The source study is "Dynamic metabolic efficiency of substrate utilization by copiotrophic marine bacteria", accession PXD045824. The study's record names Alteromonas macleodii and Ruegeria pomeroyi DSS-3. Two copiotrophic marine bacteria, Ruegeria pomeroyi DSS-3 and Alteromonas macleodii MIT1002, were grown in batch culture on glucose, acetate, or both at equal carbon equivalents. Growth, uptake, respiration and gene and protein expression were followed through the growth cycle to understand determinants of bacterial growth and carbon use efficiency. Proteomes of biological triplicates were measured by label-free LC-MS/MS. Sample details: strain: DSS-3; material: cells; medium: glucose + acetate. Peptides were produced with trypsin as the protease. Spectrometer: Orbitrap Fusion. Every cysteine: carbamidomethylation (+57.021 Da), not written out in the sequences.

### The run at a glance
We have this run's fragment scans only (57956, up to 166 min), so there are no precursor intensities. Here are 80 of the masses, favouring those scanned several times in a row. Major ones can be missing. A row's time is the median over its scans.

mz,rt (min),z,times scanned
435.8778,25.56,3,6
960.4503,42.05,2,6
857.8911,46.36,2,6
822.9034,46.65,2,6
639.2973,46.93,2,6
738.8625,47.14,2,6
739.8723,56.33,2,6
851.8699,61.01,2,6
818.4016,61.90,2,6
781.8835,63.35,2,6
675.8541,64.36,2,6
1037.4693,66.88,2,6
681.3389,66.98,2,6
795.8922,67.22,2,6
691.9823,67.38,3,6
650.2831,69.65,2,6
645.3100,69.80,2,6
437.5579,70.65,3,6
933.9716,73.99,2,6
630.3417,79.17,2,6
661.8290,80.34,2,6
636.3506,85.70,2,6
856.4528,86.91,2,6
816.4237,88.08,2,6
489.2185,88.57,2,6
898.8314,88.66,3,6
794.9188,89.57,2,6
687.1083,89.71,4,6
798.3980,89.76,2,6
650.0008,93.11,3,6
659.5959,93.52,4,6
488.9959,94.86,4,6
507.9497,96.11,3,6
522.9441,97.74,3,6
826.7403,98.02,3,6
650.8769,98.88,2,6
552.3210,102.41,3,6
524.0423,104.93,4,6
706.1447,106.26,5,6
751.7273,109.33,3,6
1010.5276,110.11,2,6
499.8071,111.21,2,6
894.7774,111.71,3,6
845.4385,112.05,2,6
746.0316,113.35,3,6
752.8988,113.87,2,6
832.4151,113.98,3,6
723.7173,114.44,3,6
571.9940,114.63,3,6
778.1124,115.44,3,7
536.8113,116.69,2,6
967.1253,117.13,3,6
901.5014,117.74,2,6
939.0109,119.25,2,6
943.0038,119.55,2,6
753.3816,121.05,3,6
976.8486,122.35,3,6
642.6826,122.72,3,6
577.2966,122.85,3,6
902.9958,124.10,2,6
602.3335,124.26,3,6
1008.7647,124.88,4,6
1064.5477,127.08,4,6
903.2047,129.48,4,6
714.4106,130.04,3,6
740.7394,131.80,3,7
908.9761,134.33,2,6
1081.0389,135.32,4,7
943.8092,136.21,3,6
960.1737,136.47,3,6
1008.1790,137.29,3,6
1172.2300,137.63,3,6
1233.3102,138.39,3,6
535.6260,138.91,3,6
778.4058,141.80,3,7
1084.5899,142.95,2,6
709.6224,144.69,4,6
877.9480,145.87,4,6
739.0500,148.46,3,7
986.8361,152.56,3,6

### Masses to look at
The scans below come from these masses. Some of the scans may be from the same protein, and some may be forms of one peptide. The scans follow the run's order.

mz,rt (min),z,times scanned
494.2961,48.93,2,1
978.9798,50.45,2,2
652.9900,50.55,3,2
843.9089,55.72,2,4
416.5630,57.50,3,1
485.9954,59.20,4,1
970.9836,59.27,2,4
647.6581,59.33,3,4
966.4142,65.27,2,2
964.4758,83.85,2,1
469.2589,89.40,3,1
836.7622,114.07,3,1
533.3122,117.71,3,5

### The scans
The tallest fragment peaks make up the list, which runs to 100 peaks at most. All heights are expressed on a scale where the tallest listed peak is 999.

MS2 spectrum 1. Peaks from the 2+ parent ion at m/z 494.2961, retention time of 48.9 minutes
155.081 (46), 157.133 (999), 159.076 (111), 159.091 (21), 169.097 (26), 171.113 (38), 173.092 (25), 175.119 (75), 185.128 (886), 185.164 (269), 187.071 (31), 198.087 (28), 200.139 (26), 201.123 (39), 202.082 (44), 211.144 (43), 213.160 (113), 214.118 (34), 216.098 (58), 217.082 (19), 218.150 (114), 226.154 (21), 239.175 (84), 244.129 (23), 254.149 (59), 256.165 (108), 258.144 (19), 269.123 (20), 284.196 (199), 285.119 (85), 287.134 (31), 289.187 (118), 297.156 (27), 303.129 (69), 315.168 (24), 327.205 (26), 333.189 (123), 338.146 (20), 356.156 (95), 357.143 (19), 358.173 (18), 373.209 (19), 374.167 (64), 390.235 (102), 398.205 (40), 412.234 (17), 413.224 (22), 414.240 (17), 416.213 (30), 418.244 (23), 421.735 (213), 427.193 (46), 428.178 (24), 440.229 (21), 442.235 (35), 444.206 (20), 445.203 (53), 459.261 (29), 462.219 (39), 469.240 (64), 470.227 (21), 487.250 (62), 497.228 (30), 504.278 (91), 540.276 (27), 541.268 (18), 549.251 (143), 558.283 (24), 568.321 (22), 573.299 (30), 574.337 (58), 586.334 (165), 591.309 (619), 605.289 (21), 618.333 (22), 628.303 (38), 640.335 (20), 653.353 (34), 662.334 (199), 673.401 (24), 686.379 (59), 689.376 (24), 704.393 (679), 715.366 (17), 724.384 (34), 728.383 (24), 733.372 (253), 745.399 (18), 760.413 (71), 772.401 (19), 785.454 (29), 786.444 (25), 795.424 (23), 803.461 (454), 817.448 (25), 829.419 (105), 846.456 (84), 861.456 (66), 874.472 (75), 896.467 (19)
Candidate: ALVLSNTAAK
Est. probability: 0.99
Source protein: 3-oxoadipate enol-lactone hydrolase (catD, Q5LKE7)
Fragment assignments:
155.081 int. TA-H2O
157.133 a2
173.092 int. TA
185.128 b2
185.164 int. LV-CO
198.087 int. NT-H2O
200.139 y2-H2O
201.123 y2-NH3
202.082 int. SN
213.160 int. LV
216.098 int. NT
218.150 y2
244.129 y5-NH3++
269.123 int. NTA-H2O
284.196 b3
285.119 int. SNT-H2O
287.134 int. NTA
289.187 y3
297.156 int. LSN-H2O
303.129 int. SNT
315.168 int. LSN
358.173 int. NTAA
373.209 y4-NH3
374.167 int. SNTA
390.235 y4
416.213 int. LSNT
487.250 y5-NH3
504.278 y5
573.299 y6-H2O
591.309 y6
686.379 y7-H2O
704.393 y7
785.454 y8-H2O
803.461 y8

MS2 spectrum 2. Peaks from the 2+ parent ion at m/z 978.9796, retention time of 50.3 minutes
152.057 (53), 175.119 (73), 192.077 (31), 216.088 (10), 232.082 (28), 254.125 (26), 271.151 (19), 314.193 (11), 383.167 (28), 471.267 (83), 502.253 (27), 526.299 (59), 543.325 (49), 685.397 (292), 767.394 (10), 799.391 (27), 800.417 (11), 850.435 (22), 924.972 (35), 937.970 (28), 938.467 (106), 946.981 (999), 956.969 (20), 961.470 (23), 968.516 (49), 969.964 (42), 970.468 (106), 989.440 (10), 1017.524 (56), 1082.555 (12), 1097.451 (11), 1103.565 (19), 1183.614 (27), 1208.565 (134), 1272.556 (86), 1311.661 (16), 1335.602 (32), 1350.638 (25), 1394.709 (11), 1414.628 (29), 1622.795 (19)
Candidate: NREVM(+15.99)GATNPADAAPGTIR
Est. probability: 0.99
Source protein: Nucleoside diphosphate kinase (ndk, Q5LQP4)
Fragment assignments:
175.119 y1
254.125 b2-NH3
271.151 b2
383.167 b3-NH3
526.299 y5-NH3
543.325 y5
685.397 y7
800.417 y8
946.981 p-CH4SO++
968.516 y10
969.964 p-H2O++
970.468 p-NH3++
989.440 b9
1082.555 y11
1183.614 y12
1208.565 b12-CH4SO
1272.556 b12
1311.661 y14
1350.638 b14-CH4SO
1414.628 b14

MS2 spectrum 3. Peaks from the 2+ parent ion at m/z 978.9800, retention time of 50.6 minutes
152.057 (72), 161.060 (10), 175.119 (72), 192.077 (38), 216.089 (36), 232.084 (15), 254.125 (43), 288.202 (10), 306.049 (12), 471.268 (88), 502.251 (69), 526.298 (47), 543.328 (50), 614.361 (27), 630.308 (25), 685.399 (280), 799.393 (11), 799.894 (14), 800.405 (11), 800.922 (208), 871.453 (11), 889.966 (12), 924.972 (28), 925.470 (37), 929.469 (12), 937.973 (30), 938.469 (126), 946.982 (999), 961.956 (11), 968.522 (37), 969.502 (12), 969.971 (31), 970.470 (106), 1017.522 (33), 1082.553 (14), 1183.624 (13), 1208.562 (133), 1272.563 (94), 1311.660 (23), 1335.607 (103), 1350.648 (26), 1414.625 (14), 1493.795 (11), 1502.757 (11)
The same precursor as scan 2 and at about the same time. Shared peaks include scan 2's b14, y1, y5, y7, y10, y11, y12 and y14.
Candidate: NREVM(+15.99)GATNPADAAPGTIR
Est. probability: 0.99
Source protein: Nucleoside diphosphate kinase (ndk, Q5LQP4)
Fragment assignments:
175.119 y1
254.125 b2-NH3
288.202 y2
526.298 y5-NH3
543.328 y5
614.361 y6
685.399 y7
871.453 y9
946.982 p-CH4SO++
968.522 y10
969.971 p-H2O++
970.470 p-NH3++
1082.553 y11
1183.624 y12
1208.562 b12-CH4SO
1272.563 b12
1311.660 y14
1414.625 b14

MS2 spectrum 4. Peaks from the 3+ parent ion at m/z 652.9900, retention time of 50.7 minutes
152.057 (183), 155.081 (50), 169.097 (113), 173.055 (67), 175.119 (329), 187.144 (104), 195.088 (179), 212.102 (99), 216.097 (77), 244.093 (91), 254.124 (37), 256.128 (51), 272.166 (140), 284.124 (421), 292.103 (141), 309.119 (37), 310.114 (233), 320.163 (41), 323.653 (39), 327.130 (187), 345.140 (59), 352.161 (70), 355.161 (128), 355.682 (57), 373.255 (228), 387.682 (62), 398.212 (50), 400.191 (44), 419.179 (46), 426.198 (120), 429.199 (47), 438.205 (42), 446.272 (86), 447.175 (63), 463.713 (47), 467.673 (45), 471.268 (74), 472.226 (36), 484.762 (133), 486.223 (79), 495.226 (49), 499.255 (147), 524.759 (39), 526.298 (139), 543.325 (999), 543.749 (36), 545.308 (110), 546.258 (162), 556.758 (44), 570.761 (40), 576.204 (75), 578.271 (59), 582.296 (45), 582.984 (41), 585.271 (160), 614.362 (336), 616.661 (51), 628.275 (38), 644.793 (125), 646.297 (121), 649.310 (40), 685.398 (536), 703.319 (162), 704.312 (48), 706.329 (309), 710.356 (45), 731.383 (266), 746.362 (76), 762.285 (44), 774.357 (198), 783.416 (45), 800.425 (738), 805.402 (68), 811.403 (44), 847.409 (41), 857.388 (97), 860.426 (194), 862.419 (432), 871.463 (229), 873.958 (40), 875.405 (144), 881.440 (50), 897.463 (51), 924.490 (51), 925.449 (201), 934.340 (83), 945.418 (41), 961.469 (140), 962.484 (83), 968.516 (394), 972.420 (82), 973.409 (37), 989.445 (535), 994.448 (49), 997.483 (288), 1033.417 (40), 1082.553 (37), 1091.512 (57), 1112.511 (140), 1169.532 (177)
The same neutral mass as scan 3, at another charge and at about the same time. Recurring here: scan 3's y1, y5, y6, y7, y9, y10 and y11.
Candidate: NREVM(+15.99)GATNPADAAPGTIR
Est. probability: 0.99
Source protein: Nucleoside diphosphate kinase (ndk, Q5LQP4)
Fragment assignments:
155.081 int. PG
169.097 int. PA
175.119 y1
212.102 int. NP
216.097 int. TN
254.124 b2-NH3
256.128 int. PGT
272.166 y5++
284.124 int. PAD
323.653 b5++
352.161 b6++
355.161 int. PADA
387.682 b7++
400.191 b3
426.198 int. PADAA
429.199 b8-H2O++
438.205 b8++
446.272 y4
484.762 y10++
486.223 b9-H2O++
495.226 b9++
526.298 y5-NH3
543.325 y5
543.749 b10++
570.761 b11-NH3++
582.296 b5-CH4SO
614.362 y6
646.297 b5
685.398 y7
703.319 b6
710.356 b7-CH4SO
746.362 a7
774.357 b7
800.425 y8
811.403 b8-CH4SO
847.409 a8
857.388 b8-H2O
871.463 y9
875.405 b8
925.449 b9-CH4SO
968.516 y10
972.420 b9-NH3
989.445 b9
1082.553 y11
Further peaks fit a co-eluting peptide: HGDHEWGDVVR, charge 2, m/z 653.80; its peaks: b2 195.088, b3 310.114, y3 373.255, b4 447.175, y5 545.308, y6 731.383, y7 860.426, b8 934.340, y8 997.483, b9 1033.417, y9 1112.511, y10 1169.532

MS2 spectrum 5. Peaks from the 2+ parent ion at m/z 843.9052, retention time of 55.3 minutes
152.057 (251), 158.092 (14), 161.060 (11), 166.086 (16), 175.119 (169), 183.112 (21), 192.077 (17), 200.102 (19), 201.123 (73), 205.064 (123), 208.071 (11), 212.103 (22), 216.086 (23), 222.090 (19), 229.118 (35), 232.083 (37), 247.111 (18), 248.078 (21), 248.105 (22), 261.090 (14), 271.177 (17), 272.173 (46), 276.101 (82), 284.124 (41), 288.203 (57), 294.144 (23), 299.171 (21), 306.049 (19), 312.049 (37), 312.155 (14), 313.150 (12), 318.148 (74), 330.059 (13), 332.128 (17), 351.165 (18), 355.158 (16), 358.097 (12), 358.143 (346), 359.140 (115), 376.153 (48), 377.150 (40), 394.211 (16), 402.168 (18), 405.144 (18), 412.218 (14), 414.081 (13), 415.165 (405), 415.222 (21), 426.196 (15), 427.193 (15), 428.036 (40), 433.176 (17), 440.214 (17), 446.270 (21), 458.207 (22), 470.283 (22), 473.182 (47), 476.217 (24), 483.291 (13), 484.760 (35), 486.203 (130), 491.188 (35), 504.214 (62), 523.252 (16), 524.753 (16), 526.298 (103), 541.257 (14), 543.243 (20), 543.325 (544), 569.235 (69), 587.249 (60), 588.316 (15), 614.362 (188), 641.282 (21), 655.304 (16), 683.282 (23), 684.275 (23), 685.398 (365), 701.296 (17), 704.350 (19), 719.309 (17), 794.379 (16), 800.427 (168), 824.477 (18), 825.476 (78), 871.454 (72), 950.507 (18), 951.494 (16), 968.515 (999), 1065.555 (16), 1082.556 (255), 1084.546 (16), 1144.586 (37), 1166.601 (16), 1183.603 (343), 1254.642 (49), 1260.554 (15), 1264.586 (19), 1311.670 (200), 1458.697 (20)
Relative to scan 2, this peptide measures about 270.15 Da lighter. Recurring here: that scan's y1, y5, y7, y8, y10, y11, y12 and y14.
Candidate: EVM(+15.99)GATNPADAAPGTIR
Est. probability: 0.99
Source protein: Nucleoside diphosphate kinase (ndk, Q5LQP4)
Fragment assignments:
158.092 y1-NH3
175.119 y1
201.123 a2
205.064 int. M(+15.99)G
212.103 int. NP
229.118 b2
247.111 int. VM(+15.99)
271.177 y2-NH3
276.101 int. M(+15.99)GA
284.124 int. PAD
288.203 y2
312.155 b3-CH4SO
313.150 int. TNP
355.158 int. PADA
358.143 b3-H2O
376.153 b3
377.150 int. M(+15.99)GAT
415.165 b4-H2O
426.196 int. PADAA
433.176 b4
440.214 b5-CH4SO
446.270 y4
476.217 a5
484.760 y10++
486.203 b5-H2O
504.214 b5
523.252 int. PADAAP
526.298 y5-NH3
543.325 y5
587.249 b6-H2O
614.362 y6
655.304 b7-CH4SO
685.398 y7
701.296 b7-H2O
719.309 b7
800.427 y8
871.454 y9
950.507 y10-H2O
951.494 y10-NH3
968.515 y10
1082.556 y11
1183.603 y12
1254.642 y13
1311.670 y14
1458.697 y15

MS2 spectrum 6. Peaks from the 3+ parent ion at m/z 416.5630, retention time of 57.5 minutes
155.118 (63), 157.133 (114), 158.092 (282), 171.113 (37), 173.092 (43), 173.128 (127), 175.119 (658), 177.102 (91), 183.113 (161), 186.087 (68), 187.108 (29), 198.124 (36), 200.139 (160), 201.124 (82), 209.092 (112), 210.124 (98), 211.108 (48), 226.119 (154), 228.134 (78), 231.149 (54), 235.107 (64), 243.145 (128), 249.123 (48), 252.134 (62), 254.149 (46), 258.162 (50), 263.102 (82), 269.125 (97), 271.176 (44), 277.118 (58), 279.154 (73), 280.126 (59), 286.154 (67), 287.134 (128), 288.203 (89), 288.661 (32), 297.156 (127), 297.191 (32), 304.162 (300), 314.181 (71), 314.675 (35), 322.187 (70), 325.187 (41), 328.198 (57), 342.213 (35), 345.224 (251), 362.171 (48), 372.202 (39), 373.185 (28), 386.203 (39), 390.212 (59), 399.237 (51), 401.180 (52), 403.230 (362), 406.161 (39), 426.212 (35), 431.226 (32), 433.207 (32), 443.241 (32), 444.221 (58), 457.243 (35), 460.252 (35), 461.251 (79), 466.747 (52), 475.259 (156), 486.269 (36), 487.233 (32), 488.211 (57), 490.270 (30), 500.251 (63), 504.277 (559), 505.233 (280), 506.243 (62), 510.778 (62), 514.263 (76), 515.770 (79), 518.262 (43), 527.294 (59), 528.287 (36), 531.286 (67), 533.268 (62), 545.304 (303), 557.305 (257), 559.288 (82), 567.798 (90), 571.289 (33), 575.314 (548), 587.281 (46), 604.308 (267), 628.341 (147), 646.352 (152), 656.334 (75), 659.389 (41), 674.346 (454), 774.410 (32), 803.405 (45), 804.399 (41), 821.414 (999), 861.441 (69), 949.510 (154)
Candidate: INAKFEEAGLR
Est. probability: 0.99
Source protein: Nucleoside diphosphate kinase (ndk, Q5LQP4)
Fragment assignments:
158.092 y1-NH3
171.113 int. GL
175.119 y1
186.087 int. NA
200.139 a2
210.124 b2-H2O
211.108 b2-NH3
228.134 b2
249.123 int. FE-CO
271.176 a3
277.118 int. FE
279.154 b5-NH3++
288.203 y2
314.181 int. NAK
328.198 y3-NH3
345.224 y3
399.237 y4-NH3
406.161 int. FEE
461.251 int. NAKF
466.747 y8-NH3++
475.259 y8++
510.778 y9++
527.294 y5-H2O
545.304 y5
557.305 b5-NH3
559.288 y10-NH3++
567.798 y10++
656.334 y6-H2O
674.346 y6
803.405 y7-H2O
821.414 y7
949.510 y8
Further peaks fit a co-eluting peptide: NKFDVAATVER, charge 3, m/z 417.22; its peaks: b2 243.145, y2 304.162, b3 390.212, y3 403.230, y4 504.277, y5 575.314, b5 604.308, y6 646.352

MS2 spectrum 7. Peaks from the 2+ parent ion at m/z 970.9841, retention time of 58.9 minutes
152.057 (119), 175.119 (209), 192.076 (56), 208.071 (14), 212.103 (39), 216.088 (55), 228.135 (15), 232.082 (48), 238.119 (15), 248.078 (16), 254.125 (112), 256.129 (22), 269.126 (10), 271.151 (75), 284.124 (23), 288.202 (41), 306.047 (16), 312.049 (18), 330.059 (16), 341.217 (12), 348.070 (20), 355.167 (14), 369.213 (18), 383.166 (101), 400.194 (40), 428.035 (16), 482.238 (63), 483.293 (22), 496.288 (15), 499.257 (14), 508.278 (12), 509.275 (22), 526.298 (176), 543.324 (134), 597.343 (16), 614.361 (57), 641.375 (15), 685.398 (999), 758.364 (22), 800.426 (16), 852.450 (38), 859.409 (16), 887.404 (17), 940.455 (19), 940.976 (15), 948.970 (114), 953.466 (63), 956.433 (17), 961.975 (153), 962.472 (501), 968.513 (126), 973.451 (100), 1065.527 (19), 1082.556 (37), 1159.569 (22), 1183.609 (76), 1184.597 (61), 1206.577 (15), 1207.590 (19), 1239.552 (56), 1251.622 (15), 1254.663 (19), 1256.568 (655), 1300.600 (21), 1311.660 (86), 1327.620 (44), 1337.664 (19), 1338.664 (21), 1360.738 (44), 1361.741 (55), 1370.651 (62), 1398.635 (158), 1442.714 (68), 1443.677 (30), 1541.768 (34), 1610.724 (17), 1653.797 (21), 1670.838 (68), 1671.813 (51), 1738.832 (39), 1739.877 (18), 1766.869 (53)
Relative to scan 2, this peptide measures about 15.99 Da lighter. The peaks in common include scan 2's y1, y5, y7, y8, y10, y11, y12 and y14. Moved by the same mass: scan 2's b9 to 973.451, b12 to 1256.568, b14 to 1398.635.
Candidate: NREVMGATNPADAAPGTIR
Est. probability: 0.99
Source protein: Nucleoside diphosphate kinase (ndk, Q5LQP4)
Fragment assignments:
175.119 y1
212.103 int. NP
238.119 int. PGT-H2O
254.125 b2-NH3
256.129 int. PGT
271.151 b2
284.124 int. PAD
288.202 y2
369.213 int. PGTI
383.166 b3-NH3
400.194 b3
482.238 b4-NH3
499.257 b4
526.298 y5-NH3
543.324 y5
597.343 y6-NH3
614.361 y6
685.398 y7
758.364 b7
800.426 y8
859.409 b8
956.433 b9-NH3
961.975 p-H2O++
962.472 p-NH3++
968.513 y10
973.451 b9
1065.527 y11-NH3
1082.556 y11
1183.609 y12
1239.552 b12-NH3
1254.663 y13
1256.568 b12
1311.660 y14
1327.620 b13
1370.651 a14
1398.635 b14
1442.714 y15
1541.768 y16
1670.838 y17
1766.869 b18

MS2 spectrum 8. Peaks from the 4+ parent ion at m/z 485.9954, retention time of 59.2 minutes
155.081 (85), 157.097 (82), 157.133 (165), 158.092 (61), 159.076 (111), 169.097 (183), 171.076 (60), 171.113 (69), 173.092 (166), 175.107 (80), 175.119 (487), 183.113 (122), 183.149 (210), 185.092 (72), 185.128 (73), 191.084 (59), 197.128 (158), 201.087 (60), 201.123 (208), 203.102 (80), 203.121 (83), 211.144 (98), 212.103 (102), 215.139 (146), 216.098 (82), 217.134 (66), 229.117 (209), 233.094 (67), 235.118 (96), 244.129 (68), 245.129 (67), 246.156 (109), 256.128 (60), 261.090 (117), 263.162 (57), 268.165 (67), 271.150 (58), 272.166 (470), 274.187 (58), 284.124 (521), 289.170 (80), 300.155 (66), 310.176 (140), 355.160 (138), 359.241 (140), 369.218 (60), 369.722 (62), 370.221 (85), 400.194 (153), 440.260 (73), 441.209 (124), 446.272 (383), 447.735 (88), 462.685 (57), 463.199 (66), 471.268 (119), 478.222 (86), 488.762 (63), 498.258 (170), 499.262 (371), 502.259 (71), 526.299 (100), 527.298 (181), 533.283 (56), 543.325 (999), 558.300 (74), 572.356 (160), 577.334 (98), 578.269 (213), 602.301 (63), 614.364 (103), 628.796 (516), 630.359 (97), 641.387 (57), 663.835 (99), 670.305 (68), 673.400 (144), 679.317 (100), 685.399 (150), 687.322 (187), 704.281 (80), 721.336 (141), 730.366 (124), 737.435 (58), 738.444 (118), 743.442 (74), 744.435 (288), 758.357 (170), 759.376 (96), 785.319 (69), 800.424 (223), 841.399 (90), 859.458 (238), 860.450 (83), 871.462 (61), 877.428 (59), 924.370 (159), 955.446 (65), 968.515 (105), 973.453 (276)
The same neutral mass as scan 7, at another charge and at about the same time. Recurring here: that scan's b7, b9, y1, y5, y6, y7, y8 and y10.
Candidate: NREVMGATNPADAAPGTIR
Est. probability: 0.99
Source protein: Nucleoside diphosphate kinase (ndk, Q5LQP4)
Fragment assignments:
158.092 y1-NH3
175.119 y1
256.128 int. PGT
263.162 y5-H2O++
271.150 b2
272.166 y5++
284.124 int. PAD
355.160 int. PADA
400.194 b3
446.272 y4
471.268 a4
478.222 b9-H2O++
499.262 b4
526.299 y5-NH3
543.325 y5
614.364 y6
685.399 y7
687.322 b6
730.366 a7
758.357 b7
800.424 y8
841.399 b8-H2O
871.462 y9
955.446 b9-H2O
968.515 y10
973.453 b9

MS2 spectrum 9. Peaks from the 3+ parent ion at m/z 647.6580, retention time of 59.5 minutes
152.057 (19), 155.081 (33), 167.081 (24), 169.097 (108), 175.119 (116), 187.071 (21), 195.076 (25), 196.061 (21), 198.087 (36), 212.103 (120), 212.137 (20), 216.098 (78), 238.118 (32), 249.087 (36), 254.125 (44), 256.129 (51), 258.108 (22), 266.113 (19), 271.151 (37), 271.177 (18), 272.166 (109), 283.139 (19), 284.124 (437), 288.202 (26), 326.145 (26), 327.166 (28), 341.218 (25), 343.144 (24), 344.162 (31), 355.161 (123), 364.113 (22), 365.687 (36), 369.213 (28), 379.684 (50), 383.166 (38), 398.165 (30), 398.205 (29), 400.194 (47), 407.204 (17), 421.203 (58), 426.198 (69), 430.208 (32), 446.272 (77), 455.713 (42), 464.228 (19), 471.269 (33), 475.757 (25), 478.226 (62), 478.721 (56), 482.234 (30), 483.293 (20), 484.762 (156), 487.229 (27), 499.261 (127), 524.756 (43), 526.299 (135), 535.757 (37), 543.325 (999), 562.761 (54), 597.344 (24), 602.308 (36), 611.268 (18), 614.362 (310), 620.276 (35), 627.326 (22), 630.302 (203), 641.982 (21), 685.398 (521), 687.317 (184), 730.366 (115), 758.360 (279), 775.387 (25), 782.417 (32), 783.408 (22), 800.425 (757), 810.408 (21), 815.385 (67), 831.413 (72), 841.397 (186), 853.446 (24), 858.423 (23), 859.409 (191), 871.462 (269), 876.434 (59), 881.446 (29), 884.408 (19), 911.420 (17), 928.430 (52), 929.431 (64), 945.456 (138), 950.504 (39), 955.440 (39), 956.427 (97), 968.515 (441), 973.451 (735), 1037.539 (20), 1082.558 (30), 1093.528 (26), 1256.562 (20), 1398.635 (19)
Same neutral mass as scan 8, at another charge and at about the same time. Recurring here: scan 8's y4, y5, y5++, y6, y7, y8, y9 and y10.
Candidate: NREVMGATNPADAAPGTIR
Est. probability: 0.99
Source protein: Nucleoside diphosphate kinase (ndk, Q5LQP4)
Fragment assignments:
155.081 int. PG
169.097 int. PA
175.119 y1
187.071 int. AD
198.087 int. TN-H2O
212.103 int. NP
216.098 int. TN
238.118 int. PGT-H2O
254.125 b2-NH3
256.129 int. PGT
258.108 int. ADA
271.151 b2
271.177 y2-NH3
272.166 y5++
283.139 int. NPA
284.124 int. PAD
288.202 y2
327.166 int. APGT
344.162 b6++
355.161 int. PADA
369.213 int. PGTI
379.684 b7++
383.166 b3-NH3
398.165 int. NPAD
400.194 b3
421.203 b8-H2O++
426.198 int. PADAA
430.208 b8++
446.272 y4
471.269 a4
475.757 y10-H2O++
478.226 b9-H2O++
482.234 b4-NH3
484.762 y10++
487.229 b9++
499.261 b4
526.299 y5-NH3
535.757 b10++
543.325 y5
562.761 b11-NH3++
602.308 a5
614.362 y6
620.276 b12-NH3++
630.302 b5
641.982 p-NH3+++
685.398 y7
687.317 b6
730.366 a7
758.360 b7
782.417 y8-H2O
800.425 y8
831.413 a8
841.397 b8-H2O
853.446 y9-H2O
859.409 b8
871.462 y9
945.456 a9
950.504 y10-H2O
955.440 b9-H2O
956.427 b9-NH3
968.515 y10
973.451 b9
1082.558 y11
1256.562 b12
1398.635 b14

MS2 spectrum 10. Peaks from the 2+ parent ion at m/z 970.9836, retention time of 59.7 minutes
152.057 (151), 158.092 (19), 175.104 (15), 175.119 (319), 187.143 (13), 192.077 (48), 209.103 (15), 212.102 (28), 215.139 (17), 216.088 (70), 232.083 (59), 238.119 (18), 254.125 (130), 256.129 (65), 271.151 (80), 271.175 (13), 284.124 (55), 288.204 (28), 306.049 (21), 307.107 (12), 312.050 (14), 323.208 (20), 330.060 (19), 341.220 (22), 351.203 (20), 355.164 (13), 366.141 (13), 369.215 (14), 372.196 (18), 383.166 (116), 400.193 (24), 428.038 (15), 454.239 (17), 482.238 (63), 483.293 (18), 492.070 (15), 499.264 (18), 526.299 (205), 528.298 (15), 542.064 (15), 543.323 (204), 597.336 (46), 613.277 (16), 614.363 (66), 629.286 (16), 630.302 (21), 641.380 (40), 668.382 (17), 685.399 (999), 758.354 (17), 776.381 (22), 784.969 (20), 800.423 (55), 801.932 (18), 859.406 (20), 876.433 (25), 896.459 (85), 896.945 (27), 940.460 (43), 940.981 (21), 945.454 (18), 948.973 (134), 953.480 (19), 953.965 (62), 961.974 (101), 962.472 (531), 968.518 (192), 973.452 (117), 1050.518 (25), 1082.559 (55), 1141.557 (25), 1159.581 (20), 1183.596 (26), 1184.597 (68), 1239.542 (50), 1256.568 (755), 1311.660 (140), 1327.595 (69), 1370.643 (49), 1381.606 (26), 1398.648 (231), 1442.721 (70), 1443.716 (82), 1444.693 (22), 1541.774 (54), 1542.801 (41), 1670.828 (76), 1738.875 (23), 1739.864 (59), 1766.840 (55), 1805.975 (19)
The same neutral mass as scan 8, in a different charge state and at about the same time. Shared peaks include scan 8's b7, b9, y1, y5, y6, y7, y8 and y10.
Candidate: NREVMGATNPADAAPGTIR
Est. probability: 0.99
Source protein: Nucleoside diphosphate kinase (ndk, Q5LQP4)
Fragment assignments:
158.092 y1-NH3
175.119 y1
187.143 int. TI-CO
212.102 int. NP
215.139 int. TI
238.119 int. PGT-H2O
254.125 b2-NH3
256.129 int. PGT
271.151 b2
271.175 y2-NH3
284.124 int. PAD
288.204 y2
369.215 int. PGTI
372.196 a3
383.166 b3-NH3
400.193 b3
482.238 b4-NH3
499.264 b4
526.299 y5-NH3
543.323 y5
597.336 y6-NH3
613.277 b5-NH3
614.363 y6
630.302 b5
668.382 y7-NH3
685.399 y7
758.354 b7
800.423 y8
859.406 b8
945.454 a9
961.974 p-H2O++
962.472 p-NH3++
968.518 y10
973.452 b9
1082.559 y11
1141.557 b11
1183.596 y12
1239.542 b12-NH3
1256.568 b12
1311.660 y14
1327.595 b13
1370.643 a14
1381.606 b14-NH3
1398.648 b14
1442.721 y15
1443.716 y15 isotope
1541.774 y16
1670.828 y17
1766.840 b18

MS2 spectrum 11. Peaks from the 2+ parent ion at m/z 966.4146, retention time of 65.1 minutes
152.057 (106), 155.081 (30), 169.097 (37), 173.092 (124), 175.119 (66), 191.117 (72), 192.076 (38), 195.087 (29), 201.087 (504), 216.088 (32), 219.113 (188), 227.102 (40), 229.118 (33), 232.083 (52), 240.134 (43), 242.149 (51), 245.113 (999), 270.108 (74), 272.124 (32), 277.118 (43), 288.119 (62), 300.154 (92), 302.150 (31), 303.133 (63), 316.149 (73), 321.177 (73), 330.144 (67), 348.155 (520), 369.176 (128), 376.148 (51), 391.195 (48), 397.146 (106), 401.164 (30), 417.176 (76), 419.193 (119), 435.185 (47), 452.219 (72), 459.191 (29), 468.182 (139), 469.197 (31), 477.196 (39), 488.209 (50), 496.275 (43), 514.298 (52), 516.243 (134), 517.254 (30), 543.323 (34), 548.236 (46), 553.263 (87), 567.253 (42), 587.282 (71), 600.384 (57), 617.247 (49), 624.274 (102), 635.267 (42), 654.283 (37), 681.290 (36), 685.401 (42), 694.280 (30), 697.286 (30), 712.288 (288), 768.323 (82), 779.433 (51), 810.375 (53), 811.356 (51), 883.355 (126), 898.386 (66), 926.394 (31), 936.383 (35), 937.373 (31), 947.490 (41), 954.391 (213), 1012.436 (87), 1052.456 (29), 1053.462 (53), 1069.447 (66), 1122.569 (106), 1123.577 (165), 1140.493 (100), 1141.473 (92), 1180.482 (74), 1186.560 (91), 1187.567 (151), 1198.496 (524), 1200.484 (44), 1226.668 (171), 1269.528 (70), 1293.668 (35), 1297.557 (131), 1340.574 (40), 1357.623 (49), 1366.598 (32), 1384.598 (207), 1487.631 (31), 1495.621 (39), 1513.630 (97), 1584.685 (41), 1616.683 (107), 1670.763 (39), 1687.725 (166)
Candidate: AEFAESVGENSVHGSDAPE
Est. probability: 0.99
Source protein: Nucleoside diphosphate kinase (ndk, Q5LQP4)
Fragment assignments:
169.097 int. AP
173.092 a2
191.117 int. FA-CO
195.087 int. HG
201.087 b2
219.113 int. FA
227.102 y2-H2O
245.113 y2
270.108 int. AES-H2O
277.118 int. EF
288.119 int. AES
316.149 y3
330.144 b3-H2O
348.155 b3
391.195 a4
397.146 int. HGSD
419.193 b4
435.185 int. FAES
477.196 int. EFAE
548.236 b5
635.267 b6
694.280 y7-H2O
712.288 y7
811.356 y8
898.386 y9
1012.436 y10
1141.473 y11
1180.482 y12-H2O
1198.496 y12
1297.557 y13
1340.574 b13-NH3
1366.598 y14-H2O
1384.598 y14
1495.621 y15-H2O
1513.630 y15
1584.685 y16
1616.683 b16
1687.725 b17

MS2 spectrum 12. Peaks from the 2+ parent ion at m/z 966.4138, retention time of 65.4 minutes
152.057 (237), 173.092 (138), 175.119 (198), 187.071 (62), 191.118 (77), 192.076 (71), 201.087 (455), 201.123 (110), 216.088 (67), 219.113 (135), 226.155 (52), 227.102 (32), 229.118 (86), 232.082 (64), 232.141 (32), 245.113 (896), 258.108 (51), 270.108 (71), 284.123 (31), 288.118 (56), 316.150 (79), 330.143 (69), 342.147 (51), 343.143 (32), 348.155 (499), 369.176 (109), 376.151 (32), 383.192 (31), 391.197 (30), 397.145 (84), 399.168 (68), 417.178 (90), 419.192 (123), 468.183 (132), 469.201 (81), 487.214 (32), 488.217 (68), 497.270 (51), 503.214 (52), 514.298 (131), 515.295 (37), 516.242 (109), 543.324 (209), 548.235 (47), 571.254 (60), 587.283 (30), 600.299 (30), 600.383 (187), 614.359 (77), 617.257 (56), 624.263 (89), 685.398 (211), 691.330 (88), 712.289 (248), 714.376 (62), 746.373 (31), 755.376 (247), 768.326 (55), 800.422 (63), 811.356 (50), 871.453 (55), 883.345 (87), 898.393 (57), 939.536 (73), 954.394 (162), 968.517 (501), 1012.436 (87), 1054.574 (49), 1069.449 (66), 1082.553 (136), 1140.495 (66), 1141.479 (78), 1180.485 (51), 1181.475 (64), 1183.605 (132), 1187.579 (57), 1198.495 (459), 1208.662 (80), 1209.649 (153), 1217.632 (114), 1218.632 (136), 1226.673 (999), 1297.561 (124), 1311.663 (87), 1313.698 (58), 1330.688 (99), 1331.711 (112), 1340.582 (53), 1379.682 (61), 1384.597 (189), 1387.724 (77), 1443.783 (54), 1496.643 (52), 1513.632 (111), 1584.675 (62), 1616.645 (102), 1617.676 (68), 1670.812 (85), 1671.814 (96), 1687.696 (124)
The same precursor as scan 11 and at about the same time. Recurring here: that scan's y9, y10, y11, y12, y13, y14, y15 and y16.
Candidate: AEFAESVGENSVHGSDAPE
Est. probability: 0.99
Source protein: Nucleoside diphosphate kinase (ndk, Q5LQP4)
Fragment assignments:
173.092 a2
201.087 b2
227.102 y2-H2O
245.113 y2
270.108 int. AES-H2O
284.123 int. DAP
288.118 int. AES
316.150 y3
330.143 b3-H2O
348.155 b3
391.197 a4
397.145 int. HGSD
419.192 b4
548.235 b5
617.257 b6-H2O
712.289 y7
811.356 y8
898.393 y9
1012.436 y10
1141.479 y11
1180.485 y12-H2O
1181.475 y12-NH3
1198.495 y12
1297.561 y13
1340.582 b13-NH3
1384.597 y14
1513.632 y15
1584.675 y16

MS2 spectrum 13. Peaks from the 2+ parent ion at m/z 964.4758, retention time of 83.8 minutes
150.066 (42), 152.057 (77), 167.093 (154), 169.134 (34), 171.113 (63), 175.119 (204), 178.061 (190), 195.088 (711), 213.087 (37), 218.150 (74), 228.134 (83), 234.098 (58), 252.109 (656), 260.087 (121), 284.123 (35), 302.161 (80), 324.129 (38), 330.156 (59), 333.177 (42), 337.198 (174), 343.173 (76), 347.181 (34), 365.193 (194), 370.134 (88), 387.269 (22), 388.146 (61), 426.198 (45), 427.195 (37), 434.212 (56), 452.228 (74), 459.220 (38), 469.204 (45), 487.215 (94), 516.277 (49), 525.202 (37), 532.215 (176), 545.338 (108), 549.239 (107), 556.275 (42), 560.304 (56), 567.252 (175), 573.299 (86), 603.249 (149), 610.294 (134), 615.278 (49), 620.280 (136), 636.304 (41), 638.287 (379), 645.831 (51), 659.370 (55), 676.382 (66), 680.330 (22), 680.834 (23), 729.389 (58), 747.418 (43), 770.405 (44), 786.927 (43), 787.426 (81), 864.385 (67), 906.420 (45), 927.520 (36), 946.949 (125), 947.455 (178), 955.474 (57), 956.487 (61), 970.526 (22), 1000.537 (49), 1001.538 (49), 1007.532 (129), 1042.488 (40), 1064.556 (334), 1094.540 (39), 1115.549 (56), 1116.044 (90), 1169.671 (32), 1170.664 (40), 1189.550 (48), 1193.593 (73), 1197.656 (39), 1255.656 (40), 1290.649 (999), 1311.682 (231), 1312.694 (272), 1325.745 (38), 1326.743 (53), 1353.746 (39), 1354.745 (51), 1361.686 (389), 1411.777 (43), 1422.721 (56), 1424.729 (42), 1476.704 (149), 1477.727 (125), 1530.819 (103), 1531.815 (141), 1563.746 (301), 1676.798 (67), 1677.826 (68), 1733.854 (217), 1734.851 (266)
Candidate: GHGLSDAPEGPYAMGTLVR
Est. probability: 0.90
Source protein: 3-oxoadipate enol-lactone hydrolase (catD, Q5LKE7)
Fragment assignments:
167.093 a2
171.113 int. GL
175.119 y1
195.088 b2
234.098 b3-H2O
252.109 b3
284.123 int. DAP
337.198 a4
347.181 b4-H2O
365.193 b4
387.269 y3
434.212 b5-H2O
452.228 b5
545.338 y5
549.239 b6-H2O
567.252 b6
610.294 a7
615.278 int. PEGPYA
620.280 b7-H2O
638.287 b7
645.831 y12++
676.382 y6
747.418 y7
864.385 b9
1007.532 y9
1064.556 y10
1193.593 y11
1290.649 y12
1361.686 y13
1476.704 y14
1563.746 y15
1733.854 y17
1734.851 y17 isotope

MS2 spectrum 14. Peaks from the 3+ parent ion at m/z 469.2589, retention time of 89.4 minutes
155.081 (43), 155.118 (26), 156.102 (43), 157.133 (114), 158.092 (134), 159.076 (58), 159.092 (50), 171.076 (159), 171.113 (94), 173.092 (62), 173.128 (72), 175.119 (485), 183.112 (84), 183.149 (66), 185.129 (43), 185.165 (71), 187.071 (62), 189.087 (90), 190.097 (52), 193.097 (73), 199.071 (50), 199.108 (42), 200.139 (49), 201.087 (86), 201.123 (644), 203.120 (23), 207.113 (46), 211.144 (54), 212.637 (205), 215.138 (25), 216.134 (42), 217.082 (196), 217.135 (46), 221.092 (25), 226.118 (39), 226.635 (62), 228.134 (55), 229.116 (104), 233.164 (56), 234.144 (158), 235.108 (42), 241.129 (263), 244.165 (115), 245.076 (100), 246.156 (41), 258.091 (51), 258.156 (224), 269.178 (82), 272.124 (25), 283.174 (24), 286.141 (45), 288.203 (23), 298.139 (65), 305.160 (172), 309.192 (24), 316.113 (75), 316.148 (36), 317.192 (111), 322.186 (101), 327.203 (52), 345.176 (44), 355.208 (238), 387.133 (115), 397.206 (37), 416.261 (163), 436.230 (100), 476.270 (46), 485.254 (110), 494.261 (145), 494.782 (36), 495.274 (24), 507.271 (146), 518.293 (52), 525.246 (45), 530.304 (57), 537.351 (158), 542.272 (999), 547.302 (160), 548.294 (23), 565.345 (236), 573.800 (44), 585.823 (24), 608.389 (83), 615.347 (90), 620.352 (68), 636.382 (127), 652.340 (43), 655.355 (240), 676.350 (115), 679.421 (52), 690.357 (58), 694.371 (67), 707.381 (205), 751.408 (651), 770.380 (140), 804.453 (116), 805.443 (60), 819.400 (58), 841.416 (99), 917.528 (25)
Candidate: TRPPLADIGYFR
Est. probability: 0.99
Source protein: Immunity MXAN-0049 protein domain-containing protein (SPOA0328, Q5LKQ3)
Fragment assignments:
157.133 int. LA-CO
158.092 y1-NH3
159.076 int. AD-CO
171.113 int. IG
175.119 y1
183.149 int. PL-CO
185.129 int. LA
187.071 int. AD
193.097 int. GY-CO
201.123 int. DI-CO
211.144 int. PL
221.092 int. GY
226.635 b4++
229.116 int. DI
241.129 b2-NH3
258.156 b2
283.174 b5++
286.141 int. DIG
305.160 y2-NH3
322.186 y2
355.208 b3
397.206 int. PLAD
485.254 y3
494.261 int. PPLAD
525.246 y4-NH3
537.351 a5
542.272 y4
565.345 b5
608.389 a6
636.382 b6
655.355 y5
751.408 b7
770.380 y6
841.416 y7
Further peaks fit a co-eluting peptide: QVVPCEFMVAAR, charge 3, m/z 469.57; its peaks: b2 228.134, y2 246.156, y3 317.192, b3 327.203, y4 416.261, y5 547.302, y6 694.371

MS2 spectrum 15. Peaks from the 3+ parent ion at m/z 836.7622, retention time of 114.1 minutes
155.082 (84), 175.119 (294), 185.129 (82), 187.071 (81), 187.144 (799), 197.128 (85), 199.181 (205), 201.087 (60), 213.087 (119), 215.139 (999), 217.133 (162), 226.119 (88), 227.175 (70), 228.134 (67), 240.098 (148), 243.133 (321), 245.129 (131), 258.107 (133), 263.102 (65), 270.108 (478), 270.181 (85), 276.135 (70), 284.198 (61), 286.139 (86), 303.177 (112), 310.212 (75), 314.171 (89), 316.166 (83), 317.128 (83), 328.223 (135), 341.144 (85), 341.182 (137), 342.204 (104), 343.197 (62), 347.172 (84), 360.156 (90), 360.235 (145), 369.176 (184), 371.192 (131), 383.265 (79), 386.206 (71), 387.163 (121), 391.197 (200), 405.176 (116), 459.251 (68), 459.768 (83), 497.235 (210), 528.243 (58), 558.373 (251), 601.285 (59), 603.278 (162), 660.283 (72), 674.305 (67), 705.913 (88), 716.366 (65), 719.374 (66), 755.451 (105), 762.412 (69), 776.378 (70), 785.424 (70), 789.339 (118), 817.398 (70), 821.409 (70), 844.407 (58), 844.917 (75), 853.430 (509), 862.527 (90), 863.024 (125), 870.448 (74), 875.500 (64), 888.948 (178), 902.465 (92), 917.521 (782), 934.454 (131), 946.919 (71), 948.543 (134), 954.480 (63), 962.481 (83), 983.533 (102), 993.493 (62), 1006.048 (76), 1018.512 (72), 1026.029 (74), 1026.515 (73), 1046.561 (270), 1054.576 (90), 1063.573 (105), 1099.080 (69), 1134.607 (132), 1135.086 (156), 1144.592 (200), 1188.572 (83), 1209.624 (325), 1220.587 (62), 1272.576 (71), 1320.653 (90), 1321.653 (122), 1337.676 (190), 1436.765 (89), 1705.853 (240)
Candidate: TLIEQFAPGDVQYEPFDVVGKR
Est. probability: 0.99
Source protein: Immunity MXAN-0049 protein domain-containing protein (SPOA0328, Q5LKQ3)
Fragment assignments:
155.082 int. PG
175.119 y1
187.144 a2
197.128 b2-H2O
199.181 int. LI-CO
215.139 b2
217.133 int. PF-CO
226.119 int. APG
227.175 int. LI
228.134 int. VQ
240.098 int. EQ-H2O
243.133 int. IE
245.129 int. PF
258.107 int. EQ
263.102 int. FD
270.108 int. PGD
276.135 int. QF
310.212 b3-H2O
314.171 int. DVV
316.166 int. FAP
328.223 b3
341.144 int. APGD
347.172 int. QFA
360.156 int. PFD
360.235 y3
369.176 int. PGDV
371.192 int. IEQ
387.163 int. EQF-H2O
391.197 int. VQY
405.176 int. EQF
497.235 int. PGDVQ
558.373 y5
785.424 b7-H2O
844.917 y15-NH3++
853.430 y15++
888.948 y16++
917.521 y8
962.481 y17++
1026.515 y18++
1046.561 y9
1209.624 y10
1320.653 y11-NH3
1321.653 y11-NH3 isotope
1337.676 y11
1436.765 y12
1705.853 y15

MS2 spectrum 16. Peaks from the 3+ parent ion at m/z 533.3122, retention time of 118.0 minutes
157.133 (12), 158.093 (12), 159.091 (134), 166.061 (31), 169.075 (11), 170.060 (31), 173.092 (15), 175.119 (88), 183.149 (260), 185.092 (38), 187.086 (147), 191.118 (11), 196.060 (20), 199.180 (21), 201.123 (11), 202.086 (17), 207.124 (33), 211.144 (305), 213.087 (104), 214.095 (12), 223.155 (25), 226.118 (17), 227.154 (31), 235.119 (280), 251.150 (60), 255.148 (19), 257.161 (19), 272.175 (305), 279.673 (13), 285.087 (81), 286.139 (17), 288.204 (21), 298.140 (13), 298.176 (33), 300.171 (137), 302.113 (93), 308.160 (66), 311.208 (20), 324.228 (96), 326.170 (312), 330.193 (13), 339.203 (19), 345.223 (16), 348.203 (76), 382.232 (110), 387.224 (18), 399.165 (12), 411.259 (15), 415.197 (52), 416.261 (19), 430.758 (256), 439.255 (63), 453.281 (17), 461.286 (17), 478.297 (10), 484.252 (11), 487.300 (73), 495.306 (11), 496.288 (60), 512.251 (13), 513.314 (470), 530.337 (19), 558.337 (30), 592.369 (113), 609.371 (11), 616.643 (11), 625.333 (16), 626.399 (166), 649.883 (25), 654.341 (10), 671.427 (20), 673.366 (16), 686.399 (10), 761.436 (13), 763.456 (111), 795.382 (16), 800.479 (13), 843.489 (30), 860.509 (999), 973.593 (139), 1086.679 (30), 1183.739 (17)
Candidate: LWDPILPHLPAGLR
Est. probability: 0.99
Source protein: 3-oxoadipate enol-lactone hydrolase (catD, Q5LKE7)
Fragment assignments:
158.093 y1-NH3
159.091 Imm-W
175.119 y1
183.149 int. PI-CO
185.092 int. DP-CO
207.124 int. PH-CO
211.144 int. PI
213.087 int. DP
223.155 int. HL-CO
226.118 int. PAG
235.119 int. PH
251.150 int. HL
257.161 y5++
272.175 a2
288.204 y2
300.171 b2
302.113 int. WD
324.228 int. PIL
326.170 int. DPI
339.203 int. LPAG
345.223 y3
348.203 int. LPH
382.232 y7++
399.165 int. WDP
415.197 b3
416.261 y4
430.758 y8++
439.255 int. DPIL
461.286 int. ILPH
484.252 a4
487.300 y9++
496.288 y5-NH3
512.251 b4
513.314 y5
558.337 int. PILPH
592.369 y11++
609.371 y6-NH3
625.333 b5
626.399 y6
649.883 y12++
671.427 int. PILPHL
763.456 y7
843.489 y8-NH3
860.509 y8
973.593 y9
1086.679 y10
1183.739 y11

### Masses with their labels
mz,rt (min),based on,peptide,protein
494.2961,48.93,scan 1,ALVLSNTAAK,catD
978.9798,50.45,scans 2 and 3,NREVM(+15.99)GATNPADAAPGTIR,ndk
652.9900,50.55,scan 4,NREVM(+15.99)GATNPADAAPGTIR,ndk
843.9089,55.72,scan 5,EVM(+15.99)GATNPADAAPGTIR,ndk
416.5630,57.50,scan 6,INAKFEEAGLR,ndk
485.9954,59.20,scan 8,NREVMGATNPADAAPGTIR,ndk
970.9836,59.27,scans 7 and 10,NREVMGATNPADAAPGTIR,ndk
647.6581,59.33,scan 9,NREVMGATNPADAAPGTIR,ndk
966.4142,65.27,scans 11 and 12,AEFAESVGENSVHGSDAPE,ndk
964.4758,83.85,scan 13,GHGLSDAPEGPYAMGTLVR,catD
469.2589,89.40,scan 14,TRPPLADIGYFR,Immunity MXAN-0049 protein domain-containing protein (Q5LKQ3)
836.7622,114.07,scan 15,TLIEQFAPGDVQYEPFDVVGKR,Immunity MXAN-0049 protein domain-containing protein (Q5LKQ3)
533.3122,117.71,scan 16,LWDPILPHLPAGLR,catD

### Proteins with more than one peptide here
- Scans 1, 13 and 16: 3 peptides of 3-oxoadipate enol-lactone hydrolase (catD, Q5LKE7). These scans cover residues 36-49, 57-75 and 114-123 of its 262 residues.
- Scans 2, 3, 4, 5, 6, 7, 8, 9, 10, 11 and 12: 4 peptides of Nucleoside diphosphate kinase (ndk, Q5LQP4). These scans cover residues 23-33 and 86-123 of its 140 residues.
- Scans 14 and 15: 2 peptides of Immunity MXAN-0049 protein domain-containing protein (SPOA0328, Q5LKQ3). These scans cover residues 90-111 and 136-147 of its 211 residues.